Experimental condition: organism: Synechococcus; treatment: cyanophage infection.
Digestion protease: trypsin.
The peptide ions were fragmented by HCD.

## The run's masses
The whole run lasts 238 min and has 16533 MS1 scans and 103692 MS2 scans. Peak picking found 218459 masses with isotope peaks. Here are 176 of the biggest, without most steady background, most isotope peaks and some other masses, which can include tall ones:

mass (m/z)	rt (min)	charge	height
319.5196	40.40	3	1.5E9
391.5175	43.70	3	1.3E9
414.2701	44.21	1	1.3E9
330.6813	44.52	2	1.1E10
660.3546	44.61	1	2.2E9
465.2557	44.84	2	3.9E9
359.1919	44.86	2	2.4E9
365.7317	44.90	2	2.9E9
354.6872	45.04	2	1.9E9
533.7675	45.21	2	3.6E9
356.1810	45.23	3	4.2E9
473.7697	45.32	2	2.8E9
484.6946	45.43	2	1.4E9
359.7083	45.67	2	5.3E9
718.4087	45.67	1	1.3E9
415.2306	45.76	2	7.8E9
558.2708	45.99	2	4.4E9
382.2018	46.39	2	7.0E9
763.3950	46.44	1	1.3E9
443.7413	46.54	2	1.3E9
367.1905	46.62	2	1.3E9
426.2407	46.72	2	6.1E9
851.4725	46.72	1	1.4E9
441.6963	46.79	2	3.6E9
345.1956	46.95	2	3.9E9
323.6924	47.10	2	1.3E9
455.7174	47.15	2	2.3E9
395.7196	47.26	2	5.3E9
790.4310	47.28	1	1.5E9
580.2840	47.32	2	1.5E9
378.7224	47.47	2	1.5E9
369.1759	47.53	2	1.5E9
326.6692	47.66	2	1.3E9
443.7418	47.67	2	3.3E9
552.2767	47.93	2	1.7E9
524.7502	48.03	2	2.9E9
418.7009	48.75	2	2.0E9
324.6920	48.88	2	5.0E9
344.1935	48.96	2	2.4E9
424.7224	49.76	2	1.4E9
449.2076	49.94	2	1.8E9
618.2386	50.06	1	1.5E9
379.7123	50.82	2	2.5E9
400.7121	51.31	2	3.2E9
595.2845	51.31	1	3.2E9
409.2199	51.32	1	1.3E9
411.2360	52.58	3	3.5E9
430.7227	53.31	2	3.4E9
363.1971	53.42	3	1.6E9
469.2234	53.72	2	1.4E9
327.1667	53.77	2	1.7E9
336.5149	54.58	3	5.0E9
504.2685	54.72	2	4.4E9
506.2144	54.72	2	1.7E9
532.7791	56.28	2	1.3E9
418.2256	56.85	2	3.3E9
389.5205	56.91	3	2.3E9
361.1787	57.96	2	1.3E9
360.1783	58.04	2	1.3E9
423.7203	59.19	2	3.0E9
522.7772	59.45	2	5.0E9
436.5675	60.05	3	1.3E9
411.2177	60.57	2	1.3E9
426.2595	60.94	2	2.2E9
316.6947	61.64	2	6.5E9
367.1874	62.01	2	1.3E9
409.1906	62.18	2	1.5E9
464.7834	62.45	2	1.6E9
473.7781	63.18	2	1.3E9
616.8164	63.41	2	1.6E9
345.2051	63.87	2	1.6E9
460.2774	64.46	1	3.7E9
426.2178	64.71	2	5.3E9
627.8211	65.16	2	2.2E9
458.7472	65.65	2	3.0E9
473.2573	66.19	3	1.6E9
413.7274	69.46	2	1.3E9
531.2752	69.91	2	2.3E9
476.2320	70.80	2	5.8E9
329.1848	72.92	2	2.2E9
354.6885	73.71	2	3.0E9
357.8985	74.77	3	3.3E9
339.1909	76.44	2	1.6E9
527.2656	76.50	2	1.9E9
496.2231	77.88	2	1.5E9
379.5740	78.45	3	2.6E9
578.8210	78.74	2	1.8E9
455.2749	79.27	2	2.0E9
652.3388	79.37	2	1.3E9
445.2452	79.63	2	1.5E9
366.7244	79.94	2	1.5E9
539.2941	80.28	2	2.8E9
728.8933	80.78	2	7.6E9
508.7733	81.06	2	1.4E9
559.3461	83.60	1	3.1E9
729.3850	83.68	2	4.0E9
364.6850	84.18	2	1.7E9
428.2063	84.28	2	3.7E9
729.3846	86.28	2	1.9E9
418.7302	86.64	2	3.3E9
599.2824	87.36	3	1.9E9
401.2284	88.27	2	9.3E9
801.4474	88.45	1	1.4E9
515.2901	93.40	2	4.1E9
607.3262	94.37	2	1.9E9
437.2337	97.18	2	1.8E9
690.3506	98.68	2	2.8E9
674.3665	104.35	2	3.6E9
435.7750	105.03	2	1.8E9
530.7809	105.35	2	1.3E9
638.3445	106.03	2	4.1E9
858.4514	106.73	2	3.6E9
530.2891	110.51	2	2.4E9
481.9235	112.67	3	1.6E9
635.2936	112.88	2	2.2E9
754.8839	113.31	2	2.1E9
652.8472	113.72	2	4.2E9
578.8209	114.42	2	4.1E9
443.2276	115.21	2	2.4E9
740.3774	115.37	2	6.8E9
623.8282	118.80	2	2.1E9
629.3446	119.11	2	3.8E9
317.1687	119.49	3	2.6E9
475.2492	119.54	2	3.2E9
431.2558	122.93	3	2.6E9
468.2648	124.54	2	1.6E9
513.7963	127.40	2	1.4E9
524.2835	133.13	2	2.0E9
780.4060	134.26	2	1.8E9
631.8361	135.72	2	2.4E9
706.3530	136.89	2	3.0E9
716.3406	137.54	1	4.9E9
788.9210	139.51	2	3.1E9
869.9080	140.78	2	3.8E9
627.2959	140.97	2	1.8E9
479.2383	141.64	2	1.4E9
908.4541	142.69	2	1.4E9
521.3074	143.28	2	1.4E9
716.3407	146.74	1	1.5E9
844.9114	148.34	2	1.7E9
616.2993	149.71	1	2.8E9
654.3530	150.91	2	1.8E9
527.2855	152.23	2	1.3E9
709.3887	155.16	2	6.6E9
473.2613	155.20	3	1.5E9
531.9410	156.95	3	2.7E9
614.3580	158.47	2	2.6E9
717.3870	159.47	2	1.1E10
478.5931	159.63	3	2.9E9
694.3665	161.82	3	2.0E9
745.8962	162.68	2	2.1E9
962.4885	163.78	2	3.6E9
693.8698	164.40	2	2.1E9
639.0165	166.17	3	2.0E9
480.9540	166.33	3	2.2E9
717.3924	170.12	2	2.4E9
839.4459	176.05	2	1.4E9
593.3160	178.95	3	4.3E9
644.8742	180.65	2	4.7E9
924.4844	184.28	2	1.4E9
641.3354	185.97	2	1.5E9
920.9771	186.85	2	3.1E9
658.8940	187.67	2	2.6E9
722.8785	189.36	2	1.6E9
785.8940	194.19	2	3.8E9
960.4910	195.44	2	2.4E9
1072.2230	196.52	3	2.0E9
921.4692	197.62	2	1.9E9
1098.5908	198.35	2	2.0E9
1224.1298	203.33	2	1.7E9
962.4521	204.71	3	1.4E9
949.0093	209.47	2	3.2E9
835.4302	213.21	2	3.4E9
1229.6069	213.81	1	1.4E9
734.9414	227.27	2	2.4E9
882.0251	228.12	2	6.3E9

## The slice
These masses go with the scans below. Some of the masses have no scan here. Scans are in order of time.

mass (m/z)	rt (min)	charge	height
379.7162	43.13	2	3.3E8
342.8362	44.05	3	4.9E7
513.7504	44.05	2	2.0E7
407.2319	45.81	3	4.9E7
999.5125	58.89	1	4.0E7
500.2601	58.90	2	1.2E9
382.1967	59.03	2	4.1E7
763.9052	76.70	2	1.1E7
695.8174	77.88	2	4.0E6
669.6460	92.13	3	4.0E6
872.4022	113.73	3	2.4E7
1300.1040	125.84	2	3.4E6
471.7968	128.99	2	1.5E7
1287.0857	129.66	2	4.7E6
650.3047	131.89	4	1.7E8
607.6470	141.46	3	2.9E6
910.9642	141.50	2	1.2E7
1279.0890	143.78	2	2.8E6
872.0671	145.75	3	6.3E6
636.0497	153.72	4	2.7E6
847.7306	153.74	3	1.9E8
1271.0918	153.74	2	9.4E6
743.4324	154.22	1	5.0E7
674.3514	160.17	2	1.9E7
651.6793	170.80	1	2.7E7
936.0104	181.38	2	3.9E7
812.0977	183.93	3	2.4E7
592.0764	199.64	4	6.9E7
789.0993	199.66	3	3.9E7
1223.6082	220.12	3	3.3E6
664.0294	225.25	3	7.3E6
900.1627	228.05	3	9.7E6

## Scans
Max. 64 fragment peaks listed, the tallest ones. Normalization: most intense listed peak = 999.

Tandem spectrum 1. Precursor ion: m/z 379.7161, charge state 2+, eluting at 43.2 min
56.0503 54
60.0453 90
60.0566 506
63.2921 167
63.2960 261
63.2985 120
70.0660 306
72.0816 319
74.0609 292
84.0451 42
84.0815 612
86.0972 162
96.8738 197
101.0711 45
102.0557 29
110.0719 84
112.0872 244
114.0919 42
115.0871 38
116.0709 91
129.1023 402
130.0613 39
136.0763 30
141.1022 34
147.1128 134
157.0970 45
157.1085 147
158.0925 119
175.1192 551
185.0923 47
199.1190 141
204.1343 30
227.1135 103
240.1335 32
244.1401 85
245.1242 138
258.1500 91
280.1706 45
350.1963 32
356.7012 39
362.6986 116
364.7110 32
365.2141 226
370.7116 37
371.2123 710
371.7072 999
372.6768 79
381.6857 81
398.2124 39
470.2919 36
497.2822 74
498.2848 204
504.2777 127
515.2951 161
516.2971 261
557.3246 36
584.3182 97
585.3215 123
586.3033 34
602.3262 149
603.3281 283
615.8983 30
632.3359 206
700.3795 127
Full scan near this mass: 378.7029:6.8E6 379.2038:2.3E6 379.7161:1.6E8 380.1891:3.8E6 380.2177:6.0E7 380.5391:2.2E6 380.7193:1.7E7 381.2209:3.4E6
Peak assignments: {"y1": 175.12, "y5": 515.30, "y5^2+": 258.15, "y6": 602.33, "b2": 244.14, "b4": 398.21, "b5": 497.28, "b6": 584.32, "y1-H2O": 157.11, "y1-NH3": 158.09, "y2-NH3": 245.12, "b2-NH3": 227.11, "p-H2O^2+": 370.71, "imm. S": 60.05, "imm. P": 70.07, "imm. V": 72.08, "imm. R-NH3": 112.09}
Possible peptides:
* RSPGVSR 0.99

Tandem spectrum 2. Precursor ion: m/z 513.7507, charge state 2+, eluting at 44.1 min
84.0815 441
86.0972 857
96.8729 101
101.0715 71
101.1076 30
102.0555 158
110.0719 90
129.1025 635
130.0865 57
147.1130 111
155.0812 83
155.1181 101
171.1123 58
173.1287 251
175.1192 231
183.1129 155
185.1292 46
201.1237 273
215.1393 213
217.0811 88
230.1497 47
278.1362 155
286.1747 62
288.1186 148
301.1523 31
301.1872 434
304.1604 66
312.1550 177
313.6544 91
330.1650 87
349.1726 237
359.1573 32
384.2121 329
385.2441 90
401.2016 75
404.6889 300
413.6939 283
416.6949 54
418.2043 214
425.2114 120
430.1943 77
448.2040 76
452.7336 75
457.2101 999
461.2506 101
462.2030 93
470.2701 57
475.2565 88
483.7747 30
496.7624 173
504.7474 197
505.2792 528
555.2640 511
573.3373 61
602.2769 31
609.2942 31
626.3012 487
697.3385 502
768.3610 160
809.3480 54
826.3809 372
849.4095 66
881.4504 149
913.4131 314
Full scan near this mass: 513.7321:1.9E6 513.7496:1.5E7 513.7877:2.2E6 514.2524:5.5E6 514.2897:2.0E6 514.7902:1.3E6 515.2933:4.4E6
Peak assignments: {"y1": 175.12, "y2": 304.16, "y3": 418.20, "y4": 555.26, "y4^2+": 278.14, "y5": 626.30, "y5^2+": 313.65, "y6": 697.34, "y6^2+": 349.17, "y7": 826.38, "y7^2+": 413.69, "y8": 913.41, "y8^2+": 457.21, "b2": 201.12, "b3": 330.17, "b4": 401.20, "b6": 609.29, "y7-NH3": 809.35, "y7-H2O^2+": 404.69, "y8-H2O^2+": 448.20, "b2-H2O": 183.11, "b3-H2O": 312.16, "a2": 173.13, "p-H2O^2+": 504.75, "int SE": 217.08, "int SEA": 288.12, "int SEAA": 359.16, "imm. L/I": 86.10, "imm. E": 102.06, "imm. H": 110.07}
Possible peptides:
* LSEAAHNER 0.99

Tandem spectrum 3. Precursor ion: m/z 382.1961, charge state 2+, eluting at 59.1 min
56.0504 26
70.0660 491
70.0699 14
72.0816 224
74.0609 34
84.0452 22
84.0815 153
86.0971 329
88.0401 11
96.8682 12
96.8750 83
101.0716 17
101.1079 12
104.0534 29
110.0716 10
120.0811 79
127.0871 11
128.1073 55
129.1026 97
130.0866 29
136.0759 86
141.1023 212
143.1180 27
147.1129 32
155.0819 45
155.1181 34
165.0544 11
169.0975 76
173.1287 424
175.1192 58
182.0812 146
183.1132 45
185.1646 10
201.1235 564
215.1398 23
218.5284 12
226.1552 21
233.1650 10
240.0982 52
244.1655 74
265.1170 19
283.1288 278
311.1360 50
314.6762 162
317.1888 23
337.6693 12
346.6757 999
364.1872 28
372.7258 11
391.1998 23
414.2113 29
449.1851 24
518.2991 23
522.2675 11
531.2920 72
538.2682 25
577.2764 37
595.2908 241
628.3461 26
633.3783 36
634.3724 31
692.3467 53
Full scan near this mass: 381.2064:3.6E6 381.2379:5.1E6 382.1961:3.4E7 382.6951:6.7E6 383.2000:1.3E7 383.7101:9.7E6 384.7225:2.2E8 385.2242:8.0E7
Peak assignments: {"y1": 147.11, "y2": 244.17, "y3": 391.20, "y4": 538.27, "y5": 595.29, "y6": 692.35, "y6^2+": 346.68, "b2": 169.10, "y1-H2O": 129.10, "y1-NH3": 130.09, "y2-H2O": 226.16, "y5-CH4SO": 531.29, "y6-CH4SO": 628.35, "y6-CH4SO^2+": 314.68, "a2": 141.10, "int PGFM[Oxidation]": 449.19, "imm. P": 70.07, "imm. K-NH3": 84.08, "imm. K": 101.11, "imm. M": 104.05, "imm. F": 120.08}
Possible peptides:
* APGFM[Oxidation]PK 0.99

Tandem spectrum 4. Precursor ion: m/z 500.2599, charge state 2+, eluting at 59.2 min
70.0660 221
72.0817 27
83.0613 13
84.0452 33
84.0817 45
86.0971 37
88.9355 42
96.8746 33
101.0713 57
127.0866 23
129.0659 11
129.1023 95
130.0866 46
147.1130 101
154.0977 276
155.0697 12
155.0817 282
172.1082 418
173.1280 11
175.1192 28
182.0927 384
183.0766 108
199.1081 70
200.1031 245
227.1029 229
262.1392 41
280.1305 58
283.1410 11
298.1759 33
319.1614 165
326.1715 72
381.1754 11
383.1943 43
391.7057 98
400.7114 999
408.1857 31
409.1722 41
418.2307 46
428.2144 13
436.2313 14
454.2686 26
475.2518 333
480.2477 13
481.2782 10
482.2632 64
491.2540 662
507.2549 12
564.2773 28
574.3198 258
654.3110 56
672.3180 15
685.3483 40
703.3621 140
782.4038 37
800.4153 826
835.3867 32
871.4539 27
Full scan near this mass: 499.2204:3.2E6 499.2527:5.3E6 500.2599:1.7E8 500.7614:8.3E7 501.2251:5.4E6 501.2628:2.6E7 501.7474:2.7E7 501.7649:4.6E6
Peak assignments: {"y1": 147.11, "y2": 262.14, "y3": 319.16, "y4": 418.23, "y5": 475.25, "y6": 574.32, "y7": 703.36, "y8": 800.42, "y8^2+": 400.71, "y9": 871.45, "y9^2+": 436.23, "b2": 200.10, "y1-H2O": 129.10, "y1-NH3": 130.09, "y7-H2O": 685.35, "y8-H2O": 782.40, "y8-H2O^2+": 391.71, "b2-H2O": 182.09, "b2-NH3": 183.08, "b3-NH3": 280.13, "b4-H2O": 408.19, "b4-NH3": 409.17, "b5-H2O": 507.25, "b6-H2O": 564.28, "a1": 101.07, "a2": 172.11, "p-H2O^2+": 491.25, "int PE-CO": 199.11, "int PE": 227.10, "int PEV": 326.17, "int PEVG": 383.19, "int PEVGV": 482.26, "imm. P": 70.07, "imm. V": 72.08, "imm. E-H2O": 84.05, "imm. K-NH3": 84.08}
Possible peptides:
* QAPEVGVGDK 0.99

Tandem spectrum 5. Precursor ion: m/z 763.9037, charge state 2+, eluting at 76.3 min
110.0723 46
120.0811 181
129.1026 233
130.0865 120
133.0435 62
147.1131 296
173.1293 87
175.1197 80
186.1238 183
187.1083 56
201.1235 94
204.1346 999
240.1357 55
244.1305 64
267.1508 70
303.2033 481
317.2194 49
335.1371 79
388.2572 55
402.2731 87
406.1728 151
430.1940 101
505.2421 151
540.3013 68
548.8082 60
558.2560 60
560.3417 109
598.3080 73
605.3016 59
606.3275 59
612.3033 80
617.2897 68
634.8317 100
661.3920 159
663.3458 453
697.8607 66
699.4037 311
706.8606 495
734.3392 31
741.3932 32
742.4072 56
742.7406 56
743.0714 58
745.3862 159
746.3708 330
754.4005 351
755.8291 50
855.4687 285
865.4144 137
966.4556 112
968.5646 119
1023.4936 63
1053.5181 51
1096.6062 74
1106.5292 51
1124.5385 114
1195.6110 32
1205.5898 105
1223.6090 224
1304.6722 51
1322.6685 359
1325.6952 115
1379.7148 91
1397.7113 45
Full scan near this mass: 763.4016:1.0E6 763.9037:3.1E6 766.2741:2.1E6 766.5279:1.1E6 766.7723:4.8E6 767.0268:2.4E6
Peak assignments: -
Possible peptides: none found

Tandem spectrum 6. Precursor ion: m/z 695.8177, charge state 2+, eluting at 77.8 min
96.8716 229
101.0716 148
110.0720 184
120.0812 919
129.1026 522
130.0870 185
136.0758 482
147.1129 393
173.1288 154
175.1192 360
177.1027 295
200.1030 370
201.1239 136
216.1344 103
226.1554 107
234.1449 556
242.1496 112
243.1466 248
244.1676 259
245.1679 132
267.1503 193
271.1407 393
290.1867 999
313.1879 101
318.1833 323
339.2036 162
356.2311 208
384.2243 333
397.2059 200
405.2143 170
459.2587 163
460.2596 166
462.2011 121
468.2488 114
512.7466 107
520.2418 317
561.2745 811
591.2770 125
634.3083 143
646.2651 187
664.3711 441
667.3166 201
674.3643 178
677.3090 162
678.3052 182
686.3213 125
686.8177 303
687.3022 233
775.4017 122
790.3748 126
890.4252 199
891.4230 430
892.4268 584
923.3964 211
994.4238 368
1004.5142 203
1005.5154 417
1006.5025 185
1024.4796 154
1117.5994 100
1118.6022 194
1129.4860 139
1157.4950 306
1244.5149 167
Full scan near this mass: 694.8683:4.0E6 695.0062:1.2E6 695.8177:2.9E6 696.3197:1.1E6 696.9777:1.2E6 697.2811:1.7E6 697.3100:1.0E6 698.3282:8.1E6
Peak assignments: {"y1": 147.11, "y2": 234.14, "y3": 397.21, "y4": 468.25, "b5": 634.31, "b7": 923.40, "b7^2+": 462.20, "b8": 994.42, "b9": 1157.50, "b10": 1244.51, "y1-H2O": 129.10, "y1-NH3": 130.09, "y2-H2O": 216.13, "a9": 1129.49, "p-H2O^2+": 686.82, "p-NH3^2+": 687.30, "int FVA": 318.18, "imm. F": 120.08, "imm. Y": 136.08}
Possible peptides:
* RC[Carbamidomethyl]FVAC[Carbamidomethyl]EAYSK 0.99

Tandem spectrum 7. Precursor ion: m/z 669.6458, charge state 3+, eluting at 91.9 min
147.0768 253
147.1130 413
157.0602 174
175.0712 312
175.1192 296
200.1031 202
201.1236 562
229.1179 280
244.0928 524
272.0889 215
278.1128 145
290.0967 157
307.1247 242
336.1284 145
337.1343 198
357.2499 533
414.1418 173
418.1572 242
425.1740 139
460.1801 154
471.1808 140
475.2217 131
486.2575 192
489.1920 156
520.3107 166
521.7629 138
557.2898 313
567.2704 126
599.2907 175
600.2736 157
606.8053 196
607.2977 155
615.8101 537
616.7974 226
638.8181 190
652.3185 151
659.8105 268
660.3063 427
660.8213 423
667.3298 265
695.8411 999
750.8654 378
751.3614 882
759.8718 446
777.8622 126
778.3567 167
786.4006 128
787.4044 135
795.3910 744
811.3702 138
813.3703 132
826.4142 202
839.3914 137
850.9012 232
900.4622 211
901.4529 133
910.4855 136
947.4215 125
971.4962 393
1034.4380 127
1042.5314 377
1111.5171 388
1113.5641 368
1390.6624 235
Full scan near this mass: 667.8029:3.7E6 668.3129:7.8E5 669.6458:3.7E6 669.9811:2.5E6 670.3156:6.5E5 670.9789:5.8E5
Peak assignments: {"y1": 147.11, "y3": 357.25, "y4": 520.31, "y6": 786.40, "y7": 900.46, "y8": 971.50, "y8^2+": 486.26, "y9": 1042.53, "y9^2+": 521.76, "y10": 1113.56, "y10^2+": 557.29, "y11^2+": 638.82, "y12^2+": 667.33, "y13": 1390.66, "y13^2+": 695.84, "y14^2+": 759.87, "y15^2+": 795.39, "b2": 175.07, "b3": 290.10, "b4": 418.16, "b5": 489.19, "y14-H2O^2+": 750.87, "y14-NH3^2+": 751.36, "y16-NH3^2+": 850.90, "b2-H2O": 157.06, "b3-H2O": 272.09, "b5-H2O": 471.18, "a2": 147.08, "int QA": 200.10, "int DQ": 244.09, "int GGY": 278.11}
Possible peptides:
* SSDQAQGGYAAANHEYPLK 0.99

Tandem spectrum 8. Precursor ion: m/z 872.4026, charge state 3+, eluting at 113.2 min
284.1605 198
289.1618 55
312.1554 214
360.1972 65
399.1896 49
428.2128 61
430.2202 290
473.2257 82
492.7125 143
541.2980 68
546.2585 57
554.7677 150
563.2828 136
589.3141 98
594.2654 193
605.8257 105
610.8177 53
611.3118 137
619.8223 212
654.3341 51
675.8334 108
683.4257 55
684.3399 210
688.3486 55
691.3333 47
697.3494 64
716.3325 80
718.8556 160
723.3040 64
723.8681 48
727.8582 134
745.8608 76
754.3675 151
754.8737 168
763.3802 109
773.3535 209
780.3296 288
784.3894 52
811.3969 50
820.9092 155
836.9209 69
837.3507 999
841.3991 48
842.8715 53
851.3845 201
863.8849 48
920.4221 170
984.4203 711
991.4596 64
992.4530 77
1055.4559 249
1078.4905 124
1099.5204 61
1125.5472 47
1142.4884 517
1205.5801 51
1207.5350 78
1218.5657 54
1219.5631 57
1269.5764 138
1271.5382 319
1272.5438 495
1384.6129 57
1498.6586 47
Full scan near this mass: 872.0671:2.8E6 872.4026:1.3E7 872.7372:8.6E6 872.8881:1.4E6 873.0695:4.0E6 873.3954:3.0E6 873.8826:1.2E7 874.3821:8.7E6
Peak assignments: {"y2": 289.16, "y3": 360.20, "y5": 594.27, "y6": 723.30, "y7": 780.33, "y8": 837.35, "y9": 984.42, "y9^2+": 492.71, "y10": 1055.46, "y11": 1142.49, "y12": 1271.54, "y13": 1384.61, "y14": 1498.66, "y7-CH4SO": 716.33, "y8-CH4SO": 773.35, "y9-CH4SO": 920.42, "y10-CH4SO": 991.46, "y11-CH4SO": 1078.49, "y12-CH4SO": 1207.54, "int ANLE": 428.21, "y12 isotope": 1272.54}
Possible peptides:
* [Acetyl]-M[Oxidation]DLSKPSTQANLESAFGGESM[Oxidation]ANR 0.85

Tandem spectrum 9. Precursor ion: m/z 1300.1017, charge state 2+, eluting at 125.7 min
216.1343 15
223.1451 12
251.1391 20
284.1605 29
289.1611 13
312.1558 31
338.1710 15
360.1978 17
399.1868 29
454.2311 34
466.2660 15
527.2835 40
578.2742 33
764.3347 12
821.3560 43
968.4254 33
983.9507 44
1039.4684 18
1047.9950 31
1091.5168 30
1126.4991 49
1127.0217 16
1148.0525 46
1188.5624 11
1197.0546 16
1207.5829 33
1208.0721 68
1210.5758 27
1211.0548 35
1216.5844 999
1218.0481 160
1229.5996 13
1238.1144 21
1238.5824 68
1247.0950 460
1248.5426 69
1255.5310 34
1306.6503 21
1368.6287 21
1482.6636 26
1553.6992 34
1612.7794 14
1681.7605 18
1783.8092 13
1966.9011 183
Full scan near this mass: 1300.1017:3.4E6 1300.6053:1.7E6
Relative to scan 8, this peptide measures about 16.00 Da lighter. Recurring here: scan 8's y2 and y3. Shifted by that mass: scan 8's y5 to 578.27, y7 to 764.33, y8 to 821.36, y9 to 968.43, y10 to 1039.47.
Peak assignments: {"y2": 289.16, "y3": 360.20, "y5": 578.27, "y7": 764.33, "y8": 821.36, "y9": 968.43, "y10": 1039.47, "y11": 1126.50, "y12": 1255.53, "y13": 1368.63, "y14": 1482.66, "y15": 1553.70, "y16": 1681.76, "y19": 1966.90, "y19^2+": 983.95, "y20^2+": 1048.00, "y21^2+": 1091.52, "y22^2+": 1148.05, "y23-NH3^2+": 1197.05}
Possible peptides:
* [Acetyl]-M[Oxidation]DLSKPSTQANLESAFGGESMANR 0.90

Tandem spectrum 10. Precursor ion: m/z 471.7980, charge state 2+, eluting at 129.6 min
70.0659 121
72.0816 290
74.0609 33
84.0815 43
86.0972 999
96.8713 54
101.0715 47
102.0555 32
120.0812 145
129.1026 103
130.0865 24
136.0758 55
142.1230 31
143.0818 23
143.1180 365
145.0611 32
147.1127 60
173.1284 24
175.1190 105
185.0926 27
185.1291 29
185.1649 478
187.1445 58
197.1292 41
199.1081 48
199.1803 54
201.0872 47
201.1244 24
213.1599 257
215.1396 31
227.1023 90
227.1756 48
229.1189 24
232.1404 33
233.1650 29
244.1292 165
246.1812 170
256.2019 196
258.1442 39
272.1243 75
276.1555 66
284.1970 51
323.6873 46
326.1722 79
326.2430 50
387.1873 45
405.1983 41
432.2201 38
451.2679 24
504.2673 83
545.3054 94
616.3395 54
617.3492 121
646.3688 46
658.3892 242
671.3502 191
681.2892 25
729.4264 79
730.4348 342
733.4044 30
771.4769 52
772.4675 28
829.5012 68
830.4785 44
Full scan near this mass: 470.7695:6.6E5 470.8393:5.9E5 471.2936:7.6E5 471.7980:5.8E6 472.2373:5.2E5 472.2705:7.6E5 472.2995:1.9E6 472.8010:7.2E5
Peak assignments: {"y1": 147.11, "y2": 276.16, "y3": 405.20, "y4": 504.27, "y5": 617.35, "y6": 730.43, "y7": 829.50, "b2": 213.16, "b3": 326.24, "y1-H2O": 129.10, "y1-NH3": 130.09, "y2-H2O": 258.14, "y3-H2O": 387.19, "a2": 185.16, "int LL-CO": 199.18, "int VE-CO": 201.12, "int LL": 227.18, "int VE": 229.12, "imm. V": 72.08, "imm. K-NH3": 84.08, "imm. L/I": 86.10, "imm. E": 102.06}
Possible peptides:
* IVLLVEEK 0.99
Further peaks fit a co-eluting peptide: LTLAQLER, charge 2, m/z 472.28; its peaks: y1 175.12, b2 215.14, y4 545.31, y5 616.34, y6 729.43, y7 830.48

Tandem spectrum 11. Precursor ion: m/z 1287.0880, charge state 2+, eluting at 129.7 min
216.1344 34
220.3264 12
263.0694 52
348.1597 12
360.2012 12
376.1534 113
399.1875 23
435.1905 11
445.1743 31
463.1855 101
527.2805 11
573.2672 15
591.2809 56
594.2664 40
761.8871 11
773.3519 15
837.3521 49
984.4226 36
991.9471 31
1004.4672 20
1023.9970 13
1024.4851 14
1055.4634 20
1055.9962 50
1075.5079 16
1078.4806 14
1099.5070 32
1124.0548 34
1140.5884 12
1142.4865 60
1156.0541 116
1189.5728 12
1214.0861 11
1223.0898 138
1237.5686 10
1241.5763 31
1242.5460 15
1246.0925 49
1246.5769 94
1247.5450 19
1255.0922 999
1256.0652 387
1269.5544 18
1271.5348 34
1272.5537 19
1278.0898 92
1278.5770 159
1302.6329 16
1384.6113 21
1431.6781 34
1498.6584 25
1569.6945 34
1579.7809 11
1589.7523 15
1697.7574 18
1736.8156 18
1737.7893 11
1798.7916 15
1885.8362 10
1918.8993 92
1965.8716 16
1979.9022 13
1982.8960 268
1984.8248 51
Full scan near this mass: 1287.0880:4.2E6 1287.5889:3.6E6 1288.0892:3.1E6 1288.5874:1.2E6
Compared with scan 8, the neutral mass is about 42.02 Da lighter. Recurring here: that scan's y5, y8, y9, y10, y11, y12, y13 and y14.
Peak assignments: {"y3": 360.20, "y5": 594.27, "y8": 837.35, "y9": 984.42, "y10": 1055.46, "y11": 1142.49, "y12": 1271.53, "y13": 1384.61, "y14": 1498.66, "y15": 1569.69, "y16": 1697.76, "y17": 1798.79, "y18": 1885.84, "y19": 1982.90, "y19^2+": 991.95, "y20^2+": 1056.00, "y21^2+": 1099.51, "y22^2+": 1156.05, "b2": 263.07, "b3": 376.15, "b4": 463.19, "b5": 591.28, "b9": 1004.47, "b10": 1075.51, "b12": 1302.63, "b13": 1431.68, "b15": 1589.75, "b16": 1736.82, "b19": 1979.90, "y8-CH4SO": 773.35, "y19-CH4SO": 1918.90, "y19-NH3": 1965.87, "y20-CH4SO^2+": 1024.00, "y22-CH4SO^2+": 1124.05, "b4-CH4SO": 399.19, "b4-H2O": 445.17, "b5-CH4SO": 527.28, "b5-H2O": 573.27, "a3": 348.16, "a4": 435.19, "p-CH4SO^2+": 1255.09, "p-H2O^2+": 1278.09, "p-NH3^2+": 1278.58, "int SK": 216.13}
Possible peptides:
* M[Oxidation]DLSKPSTQANLESAFGGESM[Oxidation]ANR 0.99

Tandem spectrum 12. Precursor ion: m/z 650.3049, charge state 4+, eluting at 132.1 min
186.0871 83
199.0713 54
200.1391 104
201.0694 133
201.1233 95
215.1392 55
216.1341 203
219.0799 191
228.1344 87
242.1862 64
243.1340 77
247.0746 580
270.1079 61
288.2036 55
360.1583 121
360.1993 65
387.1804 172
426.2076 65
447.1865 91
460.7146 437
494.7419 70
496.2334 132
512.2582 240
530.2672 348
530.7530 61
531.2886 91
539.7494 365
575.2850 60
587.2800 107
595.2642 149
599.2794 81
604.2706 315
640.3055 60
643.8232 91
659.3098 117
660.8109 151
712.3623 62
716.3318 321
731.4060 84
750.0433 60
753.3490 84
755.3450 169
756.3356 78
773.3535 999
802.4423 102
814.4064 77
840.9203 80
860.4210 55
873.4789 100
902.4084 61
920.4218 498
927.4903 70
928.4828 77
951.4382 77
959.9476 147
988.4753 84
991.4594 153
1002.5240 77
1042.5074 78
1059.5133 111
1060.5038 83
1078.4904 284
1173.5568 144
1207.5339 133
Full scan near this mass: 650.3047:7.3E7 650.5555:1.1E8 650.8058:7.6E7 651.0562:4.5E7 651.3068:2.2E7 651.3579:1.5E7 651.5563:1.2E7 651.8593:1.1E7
Peak assignments: {"y3": 360.20, "y17^2+": 920.42, "b2": 247.07, "b3": 360.16, "b4": 447.19, "b5": 575.29, "b8": 860.42, "b9": 988.48, "b9^2+": 494.74, "b10": 1059.51, "b11": 1173.56, "b11^2+": 587.28, "b12^2+": 643.82, "a2": 219.08, "int PSTQAN": 599.28}
Possible peptides:
* MDLSKPSTQANLESAFGGESM[Carbamidomethyl]ANR 0.20
* MDLSKPSTQANLESAFGGE[Carbamidomethyl]SMANR 0.10
* MDLSKPSTQANLE[Carbamidomethyl]SAFGGESMANR 0.10

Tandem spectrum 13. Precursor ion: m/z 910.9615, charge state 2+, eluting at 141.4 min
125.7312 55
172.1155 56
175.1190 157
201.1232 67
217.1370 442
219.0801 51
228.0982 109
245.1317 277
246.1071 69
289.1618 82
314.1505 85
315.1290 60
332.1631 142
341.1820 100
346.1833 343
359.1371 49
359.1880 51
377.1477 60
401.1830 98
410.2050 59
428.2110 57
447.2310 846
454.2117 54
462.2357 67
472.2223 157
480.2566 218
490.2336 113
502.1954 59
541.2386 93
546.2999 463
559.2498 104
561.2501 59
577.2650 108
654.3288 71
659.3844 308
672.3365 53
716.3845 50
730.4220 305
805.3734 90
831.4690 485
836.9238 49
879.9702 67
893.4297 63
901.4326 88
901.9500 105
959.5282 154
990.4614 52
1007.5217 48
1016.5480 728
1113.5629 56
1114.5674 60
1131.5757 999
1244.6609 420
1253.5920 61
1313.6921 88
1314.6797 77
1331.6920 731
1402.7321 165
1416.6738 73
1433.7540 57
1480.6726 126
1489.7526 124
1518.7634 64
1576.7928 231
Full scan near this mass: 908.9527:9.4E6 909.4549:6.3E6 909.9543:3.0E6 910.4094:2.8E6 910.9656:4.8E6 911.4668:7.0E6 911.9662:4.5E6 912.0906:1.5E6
Peak assignments: {"y1": 175.12, "y3": 289.16, "y4": 346.18, "y5": 447.23, "y6": 546.30, "y7": 659.38, "y8": 730.42, "y9": 831.47, "y10": 959.53, "y11": 1016.55, "y12": 1131.58, "y13": 1244.66, "y14": 1331.69, "y15": 1402.73, "y16": 1489.75, "y17": 1576.79, "b2": 245.13, "b3": 332.16, "b5": 490.23, "b6": 577.27, "b8": 805.37, "b10": 990.46, "y12-H2O": 1113.56, "y14-H2O": 1313.69, "y18-NH3^2+": 836.92, "b3-H2O": 314.15, "b4-H2O": 401.18, "b5-H2O": 472.22, "b6-H2O": 559.25, "b7-H2O": 672.34, "a2": 217.14, "a5": 462.24, "p-H2O^2+": 901.95, "int LS": 201.12, "int SSA-H2O": 228.10, "int SSA": 246.11, "y12-H2O isotope": 1114.57}
Possible peptides:
* MLSSASLDGQTALVTGGGR 0.99

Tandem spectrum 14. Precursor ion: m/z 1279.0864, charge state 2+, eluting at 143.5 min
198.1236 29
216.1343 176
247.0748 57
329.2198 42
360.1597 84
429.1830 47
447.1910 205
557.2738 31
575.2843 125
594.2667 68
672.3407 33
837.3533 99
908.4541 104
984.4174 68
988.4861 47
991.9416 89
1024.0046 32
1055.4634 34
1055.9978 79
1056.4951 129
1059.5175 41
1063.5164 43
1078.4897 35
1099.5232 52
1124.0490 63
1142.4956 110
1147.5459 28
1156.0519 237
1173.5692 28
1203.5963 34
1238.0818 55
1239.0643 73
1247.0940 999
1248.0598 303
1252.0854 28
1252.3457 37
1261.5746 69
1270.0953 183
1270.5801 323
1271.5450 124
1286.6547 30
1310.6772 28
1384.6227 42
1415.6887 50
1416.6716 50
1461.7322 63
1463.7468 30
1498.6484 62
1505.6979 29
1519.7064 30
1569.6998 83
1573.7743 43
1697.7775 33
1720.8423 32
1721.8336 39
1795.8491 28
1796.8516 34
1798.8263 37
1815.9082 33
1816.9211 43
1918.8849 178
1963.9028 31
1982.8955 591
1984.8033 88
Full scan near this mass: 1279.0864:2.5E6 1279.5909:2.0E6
Against scan 11, this peptide measures about 16.00 Da lighter. The peaks in common include scan 11's y15, y16, y17, y19, y19^2+, y20^2+, y21^2+ and y22^2+. Shifted by that mass: that scan's b3 to 360.16, b4 to 447.19, b5 to 575.28, b9 to 988.49, b10 to 1059.52.
Peak assignments: {"y5": 594.27, "y8": 837.35, "y9": 984.42, "y10": 1055.46, "y11": 1142.50, "y12": 1271.55, "y13": 1384.62, "y14": 1498.65, "y15": 1569.70, "y16": 1697.78, "y17": 1798.83, "y19": 1982.90, "y19^2+": 991.94, "y20^2+": 1056.00, "y21^2+": 1099.52, "y22^2+": 1156.05, "b2": 247.07, "b3": 360.16, "b4": 447.19, "b5": 575.28, "b6": 672.34, "b9": 988.49, "b10": 1059.52, "b11": 1173.57, "b12": 1286.65, "b13": 1415.69, "b15": 1573.77, "b16": 1720.84, "b19": 1963.90, "y11-CH4SO": 1078.49, "y15-CH4SO": 1505.70, "y19-CH4SO": 1918.88, "y20-CH4SO^2+": 1024.00, "y22-NH3^2+": 1147.55, "b4-H2O": 429.18, "b5-H2O": 557.27, "p-CH4SO^2+": 1247.09, "p-H2O^2+": 1270.10, "p-NH3^2+": 1270.58, "int SK-H2O": 198.12, "int SK": 216.13, "int LSK": 329.22, "y20^2+ isotope": 1056.50, "b16 isotope": 1721.83}
Possible peptides:
* MDLSKPSTQANLESAFGGESM[Oxidation]ANR 0.99

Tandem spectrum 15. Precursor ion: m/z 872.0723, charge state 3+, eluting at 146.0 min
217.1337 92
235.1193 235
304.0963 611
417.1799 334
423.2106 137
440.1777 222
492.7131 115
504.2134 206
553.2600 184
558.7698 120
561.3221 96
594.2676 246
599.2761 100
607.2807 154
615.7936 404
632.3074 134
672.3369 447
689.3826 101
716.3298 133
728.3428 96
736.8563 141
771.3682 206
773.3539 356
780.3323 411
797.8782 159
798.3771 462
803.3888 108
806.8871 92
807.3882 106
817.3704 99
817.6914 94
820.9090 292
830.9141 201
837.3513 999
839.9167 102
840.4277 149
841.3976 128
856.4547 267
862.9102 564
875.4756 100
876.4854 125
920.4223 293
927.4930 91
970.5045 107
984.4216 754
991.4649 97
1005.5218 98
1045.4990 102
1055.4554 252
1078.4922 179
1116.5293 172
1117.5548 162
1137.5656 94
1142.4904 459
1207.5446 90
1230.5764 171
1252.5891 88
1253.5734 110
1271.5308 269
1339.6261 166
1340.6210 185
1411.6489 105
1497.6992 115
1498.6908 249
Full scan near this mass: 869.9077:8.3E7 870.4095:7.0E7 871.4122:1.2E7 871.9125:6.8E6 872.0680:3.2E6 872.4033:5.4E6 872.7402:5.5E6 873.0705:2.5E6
Compared with scan 11, this peptide measures about 41.03 Da heavier. The peaks in common include that scan's y5, y8, y9, y10, y11 and y12. Shifted by that mass: that scan's b2 to 304.10, b3 to 417.18, b4 to 504.21, b5 to 632.31, b9 to 1045.50.
Peak assignments: {"y5": 594.27, "y7": 780.33, "y8": 837.35, "y9": 984.42, "y9^2+": 492.71, "y10": 1055.46, "y11": 1142.49, "y12": 1271.53, "b2": 304.10, "b3": 417.18, "b4": 504.21, "b5": 632.31, "b9": 1045.50, "b10": 1116.53, "b10^2+": 558.77, "b11": 1230.58, "b11^2+": 615.79, "b12^2+": 672.34, "b13^2+": 736.86, "y7-CH4SO": 716.33, "y8-CH4SO": 773.35, "y9-CH4SO": 920.42, "y10-CH4SO": 991.46, "y11-CH4SO": 1078.49, "b7-H2O": 798.38, "b11-NH3^2+": 607.28, "b13-NH3^2+": 728.34, "b14-H2O^2+": 771.37, "b15-H2O^2+": 806.89, "int PSTQAN": 599.28, "b15-H2O^2+ isotope": 807.39}
Possible peptides:
* [Carbamidomethyl]-MDLSKPSTQANLESAFGGESM[Oxidation]ANR 0.50
* MD[Carbamidomethyl]LSKPSTQANLESAFGGESM[Oxidation]ANR 0.15
* M[Carbamidomethyl]DLSKPSTQANLESAFGGESM[Oxidation]ANR 0.10

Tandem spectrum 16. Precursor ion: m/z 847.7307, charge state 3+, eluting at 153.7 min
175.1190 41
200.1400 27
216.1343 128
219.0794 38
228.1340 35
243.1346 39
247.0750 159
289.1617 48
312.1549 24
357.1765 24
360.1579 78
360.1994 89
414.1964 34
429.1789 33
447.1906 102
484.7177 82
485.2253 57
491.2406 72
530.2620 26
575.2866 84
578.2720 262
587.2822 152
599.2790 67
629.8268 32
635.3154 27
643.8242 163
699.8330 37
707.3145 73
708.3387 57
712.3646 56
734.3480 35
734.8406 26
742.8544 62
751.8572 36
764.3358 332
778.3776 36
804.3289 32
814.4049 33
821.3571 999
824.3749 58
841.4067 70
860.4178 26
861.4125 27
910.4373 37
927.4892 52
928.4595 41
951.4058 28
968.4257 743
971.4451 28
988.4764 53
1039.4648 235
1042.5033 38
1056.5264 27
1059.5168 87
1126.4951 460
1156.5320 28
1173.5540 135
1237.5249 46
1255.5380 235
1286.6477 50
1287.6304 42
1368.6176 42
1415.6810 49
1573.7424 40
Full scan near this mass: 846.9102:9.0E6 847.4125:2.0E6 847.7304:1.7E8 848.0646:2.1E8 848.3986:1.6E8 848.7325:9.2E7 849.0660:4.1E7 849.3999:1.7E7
Against scan 14, this peptide measures about 15.99 Da lighter. Recurring here: that scan's b4, b5, b9, b10, b11, b12, b13 and b15. Shifted by that mass: that scan's y5 to 578.27, y8 to 821.36, y9 to 968.43, y10 to 1039.46, y11 to 1126.50.
Peak assignments: {"y1": 175.12, "y2": 289.16, "y3": 360.20, "y4": 491.24, "y5": 578.27, "y6": 707.31, "y7": 764.34, "y8": 821.36, "y9": 968.43, "y9^2+": 484.72, "y10": 1039.46, "y11": 1126.50, "y12": 1255.54, "y13": 1368.62, "b2": 247.08, "b3": 360.16, "b4": 447.19, "b5": 575.29, "b8": 860.42, "b9": 988.48, "b10": 1059.52, "b10^2+": 530.26, "b11": 1173.55, "b11^2+": 587.28, "b12": 1286.65, "b12^2+": 643.82, "b13": 1415.68, "b13^2+": 708.34, "b14^2+": 751.86, "b15": 1573.74, "y8-NH3": 804.33, "y9-NH3": 951.41, "y12-H2O": 1237.52, "b4-H2O": 429.18, "b9-NH3": 971.45, "b11-NH3": 1156.53, "b12-NH3^2+": 635.32, "b13-NH3^2+": 699.83, "b14-H2O^2+": 742.85, "b15-H2O^2+": 778.38, "a2": 219.08, "int NL-CO": 200.14, "int SK": 216.13, "int NL": 228.13, "int LE": 243.13, "int NLE": 357.18, "int PSTQ": 414.20, "int PSTQAN": 599.28}
Possible peptides:
* MDLSKPSTQANLESAFGGESMANR 0.99

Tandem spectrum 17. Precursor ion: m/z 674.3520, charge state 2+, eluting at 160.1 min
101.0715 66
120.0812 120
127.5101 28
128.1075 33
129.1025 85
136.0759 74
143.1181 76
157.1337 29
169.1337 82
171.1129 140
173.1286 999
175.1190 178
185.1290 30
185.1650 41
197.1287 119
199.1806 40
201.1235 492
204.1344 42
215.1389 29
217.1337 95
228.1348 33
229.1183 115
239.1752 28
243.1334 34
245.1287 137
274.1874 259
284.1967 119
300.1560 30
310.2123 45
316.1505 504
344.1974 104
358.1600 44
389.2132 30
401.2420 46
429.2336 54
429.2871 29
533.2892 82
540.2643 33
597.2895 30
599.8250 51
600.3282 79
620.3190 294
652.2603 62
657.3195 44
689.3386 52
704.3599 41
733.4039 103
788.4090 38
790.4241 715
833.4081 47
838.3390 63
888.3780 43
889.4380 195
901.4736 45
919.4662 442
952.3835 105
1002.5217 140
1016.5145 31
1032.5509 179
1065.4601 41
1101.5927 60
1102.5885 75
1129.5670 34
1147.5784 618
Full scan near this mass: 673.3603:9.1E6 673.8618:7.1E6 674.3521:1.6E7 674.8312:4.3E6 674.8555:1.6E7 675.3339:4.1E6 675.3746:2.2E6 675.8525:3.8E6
Peak assignments: {"y1": 175.12, "y2": 274.19, "y4": 533.29, "y5": 620.32, "y6": 733.40, "y7": 790.42, "y8": 919.47, "y9": 1032.55, "y10": 1147.58, "b2": 201.12, "b3": 316.15, "b4": 429.23, "y10-H2O": 1129.57, "b5-H2O": 540.26, "b6-H2O": 597.29, "a2": 173.13, "a4": 401.24, "int GL-CO": 143.12, "int GL": 171.11, "int LE-CO": 215.14, "int DL": 229.12, "int LE": 243.13, "int LEG": 300.16, "int DLE": 358.16}
Possible peptides:
* TVDLEGLSC[Carbamidomethyl]VVR 0.99
Further peaks fit a co-eluting peptide: FPVIGQSLDDVR, charge 2, m/z 673.36; its peaks: b2 245.13, b3 344.20, y3 389.21, y6 704.36, y8 889.44, y9 1002.52, y10 1101.59

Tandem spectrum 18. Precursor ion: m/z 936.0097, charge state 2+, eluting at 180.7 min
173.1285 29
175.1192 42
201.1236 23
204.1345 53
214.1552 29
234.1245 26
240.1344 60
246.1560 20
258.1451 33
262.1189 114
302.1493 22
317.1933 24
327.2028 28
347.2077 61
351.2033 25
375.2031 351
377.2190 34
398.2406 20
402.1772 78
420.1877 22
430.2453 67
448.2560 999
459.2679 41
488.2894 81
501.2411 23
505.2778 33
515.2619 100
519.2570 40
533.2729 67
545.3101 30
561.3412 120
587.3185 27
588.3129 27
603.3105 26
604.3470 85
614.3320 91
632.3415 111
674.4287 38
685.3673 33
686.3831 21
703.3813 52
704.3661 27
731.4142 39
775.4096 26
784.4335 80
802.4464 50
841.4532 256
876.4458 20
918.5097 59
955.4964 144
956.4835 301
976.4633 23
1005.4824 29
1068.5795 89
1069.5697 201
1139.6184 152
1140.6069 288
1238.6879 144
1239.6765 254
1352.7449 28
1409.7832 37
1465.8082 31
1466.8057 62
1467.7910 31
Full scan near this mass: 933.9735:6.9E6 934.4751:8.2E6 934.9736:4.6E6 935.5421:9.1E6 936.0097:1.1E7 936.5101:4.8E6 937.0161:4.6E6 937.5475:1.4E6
Peak assignments: {"y1": 175.12, "y2": 246.16, "y3": 317.19, "y5": 459.27, "y6": 588.31, "y8": 784.43, "y9": 841.45, "y10": 956.48, "y11": 1069.57, "y12": 1140.61, "y13": 1239.68, "y14": 1352.74, "y15": 1409.78, "y16": 1466.81, "b3": 258.15, "b6": 519.26, "b7": 632.34, "b8": 731.41, "b9": 802.45, "b3-H2O": 240.13, "b6-H2O": 501.24, "b7-H2O": 614.33, "a7": 604.35, "int FGG": 262.12, "int GGIV": 327.20, "int FGGI": 375.20}
Possible peptides:
* VSAFGGIVAIN[Deamidated]GPVEAAAAR 0.98

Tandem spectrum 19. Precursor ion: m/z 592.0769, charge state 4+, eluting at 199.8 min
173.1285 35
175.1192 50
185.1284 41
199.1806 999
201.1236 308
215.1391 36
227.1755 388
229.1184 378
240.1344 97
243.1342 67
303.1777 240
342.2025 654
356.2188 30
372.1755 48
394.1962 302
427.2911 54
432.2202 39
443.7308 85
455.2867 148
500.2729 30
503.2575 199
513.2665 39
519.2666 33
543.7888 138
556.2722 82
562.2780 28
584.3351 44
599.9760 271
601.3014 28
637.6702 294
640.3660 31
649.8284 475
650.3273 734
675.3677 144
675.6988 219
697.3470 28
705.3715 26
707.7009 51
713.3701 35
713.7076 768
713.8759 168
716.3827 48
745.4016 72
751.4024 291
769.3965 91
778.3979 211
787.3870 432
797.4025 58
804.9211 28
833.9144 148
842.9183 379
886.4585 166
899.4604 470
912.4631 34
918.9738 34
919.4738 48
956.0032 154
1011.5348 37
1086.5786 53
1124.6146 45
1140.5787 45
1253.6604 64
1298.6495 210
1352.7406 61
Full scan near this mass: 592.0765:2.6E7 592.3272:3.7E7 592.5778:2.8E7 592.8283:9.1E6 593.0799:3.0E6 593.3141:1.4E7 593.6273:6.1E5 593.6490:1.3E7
Peak assignments: {"y1": 175.12, "y2": 303.18, "y3": 432.22, "y4": 503.26, "y5": 650.33, "y6": 787.39, "y6^2+": 394.20, "y7": 886.46, "y7^2+": 443.73, "y8^2+": 500.27, "y9": 1086.58, "y9^2+": 543.79, "y10^2+": 601.30, "y11": 1298.65, "y11^2+": 649.83, "y12^2+": 713.88, "y13^2+": 778.40, "y13^3+": 519.27, "y14^2+": 842.92, "y14^3+": 562.28, "y15^2+": 899.46, "y15^3+": 599.98, "y16^2+": 956.00, "y16^3+": 637.67, "y17^3+": 675.37, "y18^3+": 713.71, "y19^3+": 751.40, "b2": 227.18, "b3": 342.20, "b4": 455.29, "b11^2+": 640.37, "y13-H2O^2+": 769.40, "y14-H2O^2+": 833.91, "a2": 199.18, "a4": 427.29, "int SI-CO": 173.13, "int SI": 201.12, "int LE-CO": 215.14, "int LD": 229.12, "int LE": 243.13, "int LLE": 356.22, "int LEE": 372.18, "y17^3+ isotope": 675.70}
Possible peptides:
* LLDLLLEEKPDSIVHFAEQR 0.99

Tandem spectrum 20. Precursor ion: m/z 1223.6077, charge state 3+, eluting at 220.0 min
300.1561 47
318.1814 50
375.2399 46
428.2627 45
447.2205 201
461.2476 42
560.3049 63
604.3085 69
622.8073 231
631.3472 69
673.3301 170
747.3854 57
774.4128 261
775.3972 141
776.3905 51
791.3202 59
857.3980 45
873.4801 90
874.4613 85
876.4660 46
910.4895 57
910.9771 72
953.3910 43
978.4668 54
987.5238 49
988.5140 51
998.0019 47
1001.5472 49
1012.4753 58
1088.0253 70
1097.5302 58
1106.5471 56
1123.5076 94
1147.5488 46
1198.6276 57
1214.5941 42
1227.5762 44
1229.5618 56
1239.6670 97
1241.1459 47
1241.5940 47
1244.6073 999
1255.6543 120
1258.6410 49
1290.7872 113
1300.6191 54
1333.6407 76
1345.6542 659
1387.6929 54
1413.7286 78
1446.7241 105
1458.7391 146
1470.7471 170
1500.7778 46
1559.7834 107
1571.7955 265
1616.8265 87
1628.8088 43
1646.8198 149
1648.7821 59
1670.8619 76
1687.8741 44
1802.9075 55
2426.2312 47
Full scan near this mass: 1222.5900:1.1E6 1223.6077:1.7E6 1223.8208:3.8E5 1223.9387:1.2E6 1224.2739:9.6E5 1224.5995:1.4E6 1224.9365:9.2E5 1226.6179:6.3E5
Peak assignments: {"y3": 375.24, "y5": 604.31, "y7": 774.41, "y8": 873.48, "y9": 987.52, "y10": 1147.55, "y11": 1244.61, "y11^2+": 622.81, "y12": 1345.65, "y12^2+": 673.33, "y13": 1458.74, "y14": 1559.78, "y15": 1646.82, "b8": 791.32, "b11": 1123.51, "b13": 1333.64, "b14": 1446.72, "b16": 1616.83, "b17": 1687.87, "b18": 1802.91, "y11-NH3": 1227.58, "y15-H2O": 1628.81, "b22-NH3^2+": 1097.53, "int IAN[Deamidated]": 300.16}
Possible peptides:
* AVGFGDEDFGKPILGIAN[Deamidated]GYSTITPC[Carbamidomethyl]NVGLNDLSR 0.70
* AVGFGDEDFGKPILGIANGYSTITPC[Carbamidomethyl]NVGLNDLSR via the M+1 peak 0.25

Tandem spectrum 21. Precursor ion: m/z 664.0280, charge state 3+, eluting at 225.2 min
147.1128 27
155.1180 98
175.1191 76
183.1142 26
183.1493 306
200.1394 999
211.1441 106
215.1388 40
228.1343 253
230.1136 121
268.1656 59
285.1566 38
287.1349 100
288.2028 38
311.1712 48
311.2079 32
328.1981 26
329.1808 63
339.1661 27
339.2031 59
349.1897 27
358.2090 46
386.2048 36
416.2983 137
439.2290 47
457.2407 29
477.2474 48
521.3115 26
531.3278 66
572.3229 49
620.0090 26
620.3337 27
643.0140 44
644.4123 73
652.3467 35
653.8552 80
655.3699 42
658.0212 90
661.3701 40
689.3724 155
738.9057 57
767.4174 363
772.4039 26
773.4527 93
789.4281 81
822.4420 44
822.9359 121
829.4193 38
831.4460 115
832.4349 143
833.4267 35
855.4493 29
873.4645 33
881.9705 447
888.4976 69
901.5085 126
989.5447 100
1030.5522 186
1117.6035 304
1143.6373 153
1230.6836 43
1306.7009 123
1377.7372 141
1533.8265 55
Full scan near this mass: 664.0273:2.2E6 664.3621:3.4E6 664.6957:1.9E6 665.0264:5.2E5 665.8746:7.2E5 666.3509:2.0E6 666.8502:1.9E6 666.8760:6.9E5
Peak assignments: {"y1": 175.12, "y2": 288.20, "y3": 416.30, "y4": 531.33, "y5": 644.41, "y6": 773.45, "y7": 901.51, "y8": 1030.55, "y9": 1143.64, "y9^2+": 572.32, "y10": 1306.70, "y10^2+": 653.86, "y11": 1377.74, "y11^2+": 689.37, "y12^2+": 738.91, "y13": 1533.83, "y13^2+": 767.42, "y14^2+": 831.45, "y15^2+": 881.97, "b2": 228.13, "b3": 329.18, "b4": 457.24, "y14-H2O^2+": 822.44, "y14-NH3^2+": 822.94, "y15-NH3^2+": 873.46, "b3-H2O": 311.17, "b4-H2O": 439.23, "b8-H2O": 829.42, "a2": 200.14, "p-H2O^3+": 658.02, "int LT": 215.14, "int TQ": 230.11, "int QGV": 285.16, "int TQG": 287.13, "int TQGV": 386.20}
Possible peptides:
* [Carbamidomethyl]-GLTQGVAYLEQEIDKLR 0.60

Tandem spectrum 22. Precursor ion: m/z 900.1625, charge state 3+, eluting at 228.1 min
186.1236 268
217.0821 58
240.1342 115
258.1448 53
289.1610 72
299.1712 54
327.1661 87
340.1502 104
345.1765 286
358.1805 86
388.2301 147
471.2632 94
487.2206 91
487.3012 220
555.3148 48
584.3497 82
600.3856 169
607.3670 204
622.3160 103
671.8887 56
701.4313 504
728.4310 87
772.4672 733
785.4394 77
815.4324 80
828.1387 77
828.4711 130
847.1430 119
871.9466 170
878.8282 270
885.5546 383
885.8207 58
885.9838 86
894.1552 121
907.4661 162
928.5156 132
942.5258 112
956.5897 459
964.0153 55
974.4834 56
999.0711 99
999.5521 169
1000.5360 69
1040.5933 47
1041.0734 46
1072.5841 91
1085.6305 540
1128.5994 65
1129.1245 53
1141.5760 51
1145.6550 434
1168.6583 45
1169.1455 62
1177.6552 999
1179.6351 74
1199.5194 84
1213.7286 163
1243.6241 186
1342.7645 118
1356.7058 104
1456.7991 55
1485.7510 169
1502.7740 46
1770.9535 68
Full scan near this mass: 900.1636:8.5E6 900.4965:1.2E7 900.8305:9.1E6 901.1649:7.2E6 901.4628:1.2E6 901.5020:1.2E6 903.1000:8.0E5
Peak assignments: -
Possible peptides: no reliable match

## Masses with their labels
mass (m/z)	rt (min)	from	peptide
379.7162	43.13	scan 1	RSPGVSR
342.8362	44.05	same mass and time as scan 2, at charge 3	LSEAAHNER
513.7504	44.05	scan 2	LSEAAHNER
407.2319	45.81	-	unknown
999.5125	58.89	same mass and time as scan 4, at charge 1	QAPEVGVGDK
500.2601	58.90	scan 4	QAPEVGVGDK
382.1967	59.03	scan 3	APGFM[Oxidation]PK
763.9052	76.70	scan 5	unknown
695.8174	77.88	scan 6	RC[Carbamidomethyl]FVAC[Carbamidomethyl]EAYSK
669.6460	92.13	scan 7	SSDQAQGGYAAANHEYPLK
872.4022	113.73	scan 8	[Acetyl]-M[Oxidation]DLSKPSTQANLESAFGGESM[Oxidation]ANR
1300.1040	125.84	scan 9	[Acetyl]-M[Oxidation]DLSKPSTQANLESAFGGESMANR
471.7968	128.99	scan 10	IVLLVEEK
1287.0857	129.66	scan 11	M[Oxidation]DLSKPSTQANLESAFGGESM[Oxidation]ANR
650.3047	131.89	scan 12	MDLSKPSTQANLESAFGGESM[Carbamidomethyl]ANR (only a guess)
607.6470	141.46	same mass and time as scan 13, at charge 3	MLSSASLDGQTALVTGGGR
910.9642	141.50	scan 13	MLSSASLDGQTALVTGGGR
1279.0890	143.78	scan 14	MDLSKPSTQANLESAFGGESM[Oxidation]ANR
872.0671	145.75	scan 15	[Carbamidomethyl]-MDLSKPSTQANLESAFGGESM[Oxidation]ANR (uncertain)
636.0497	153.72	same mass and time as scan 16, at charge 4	MDLSKPSTQANLESAFGGESMANR
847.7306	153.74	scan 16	MDLSKPSTQANLESAFGGESMANR
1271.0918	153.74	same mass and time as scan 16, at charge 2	MDLSKPSTQANLESAFGGESMANR
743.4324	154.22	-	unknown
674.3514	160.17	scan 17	TVDLEGLSC[Carbamidomethyl]VVR
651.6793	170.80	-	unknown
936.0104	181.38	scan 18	VSAFGGIVAIN[Deamidated]GPVEAAAAR
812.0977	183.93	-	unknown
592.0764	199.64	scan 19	LLDLLLEEKPDSIVHFAEQR
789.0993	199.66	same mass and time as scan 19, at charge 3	LLDLLLEEKPDSIVHFAEQR
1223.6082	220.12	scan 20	AVGFGDEDFGKPILGIAN[Deamidated]GYSTITPC[Carbamidomethyl]NVGLNDLSR (uncertain)
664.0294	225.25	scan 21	[Carbamidomethyl]-GLTQGVAYLEQEIDKLR (uncertain)
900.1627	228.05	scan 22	unknown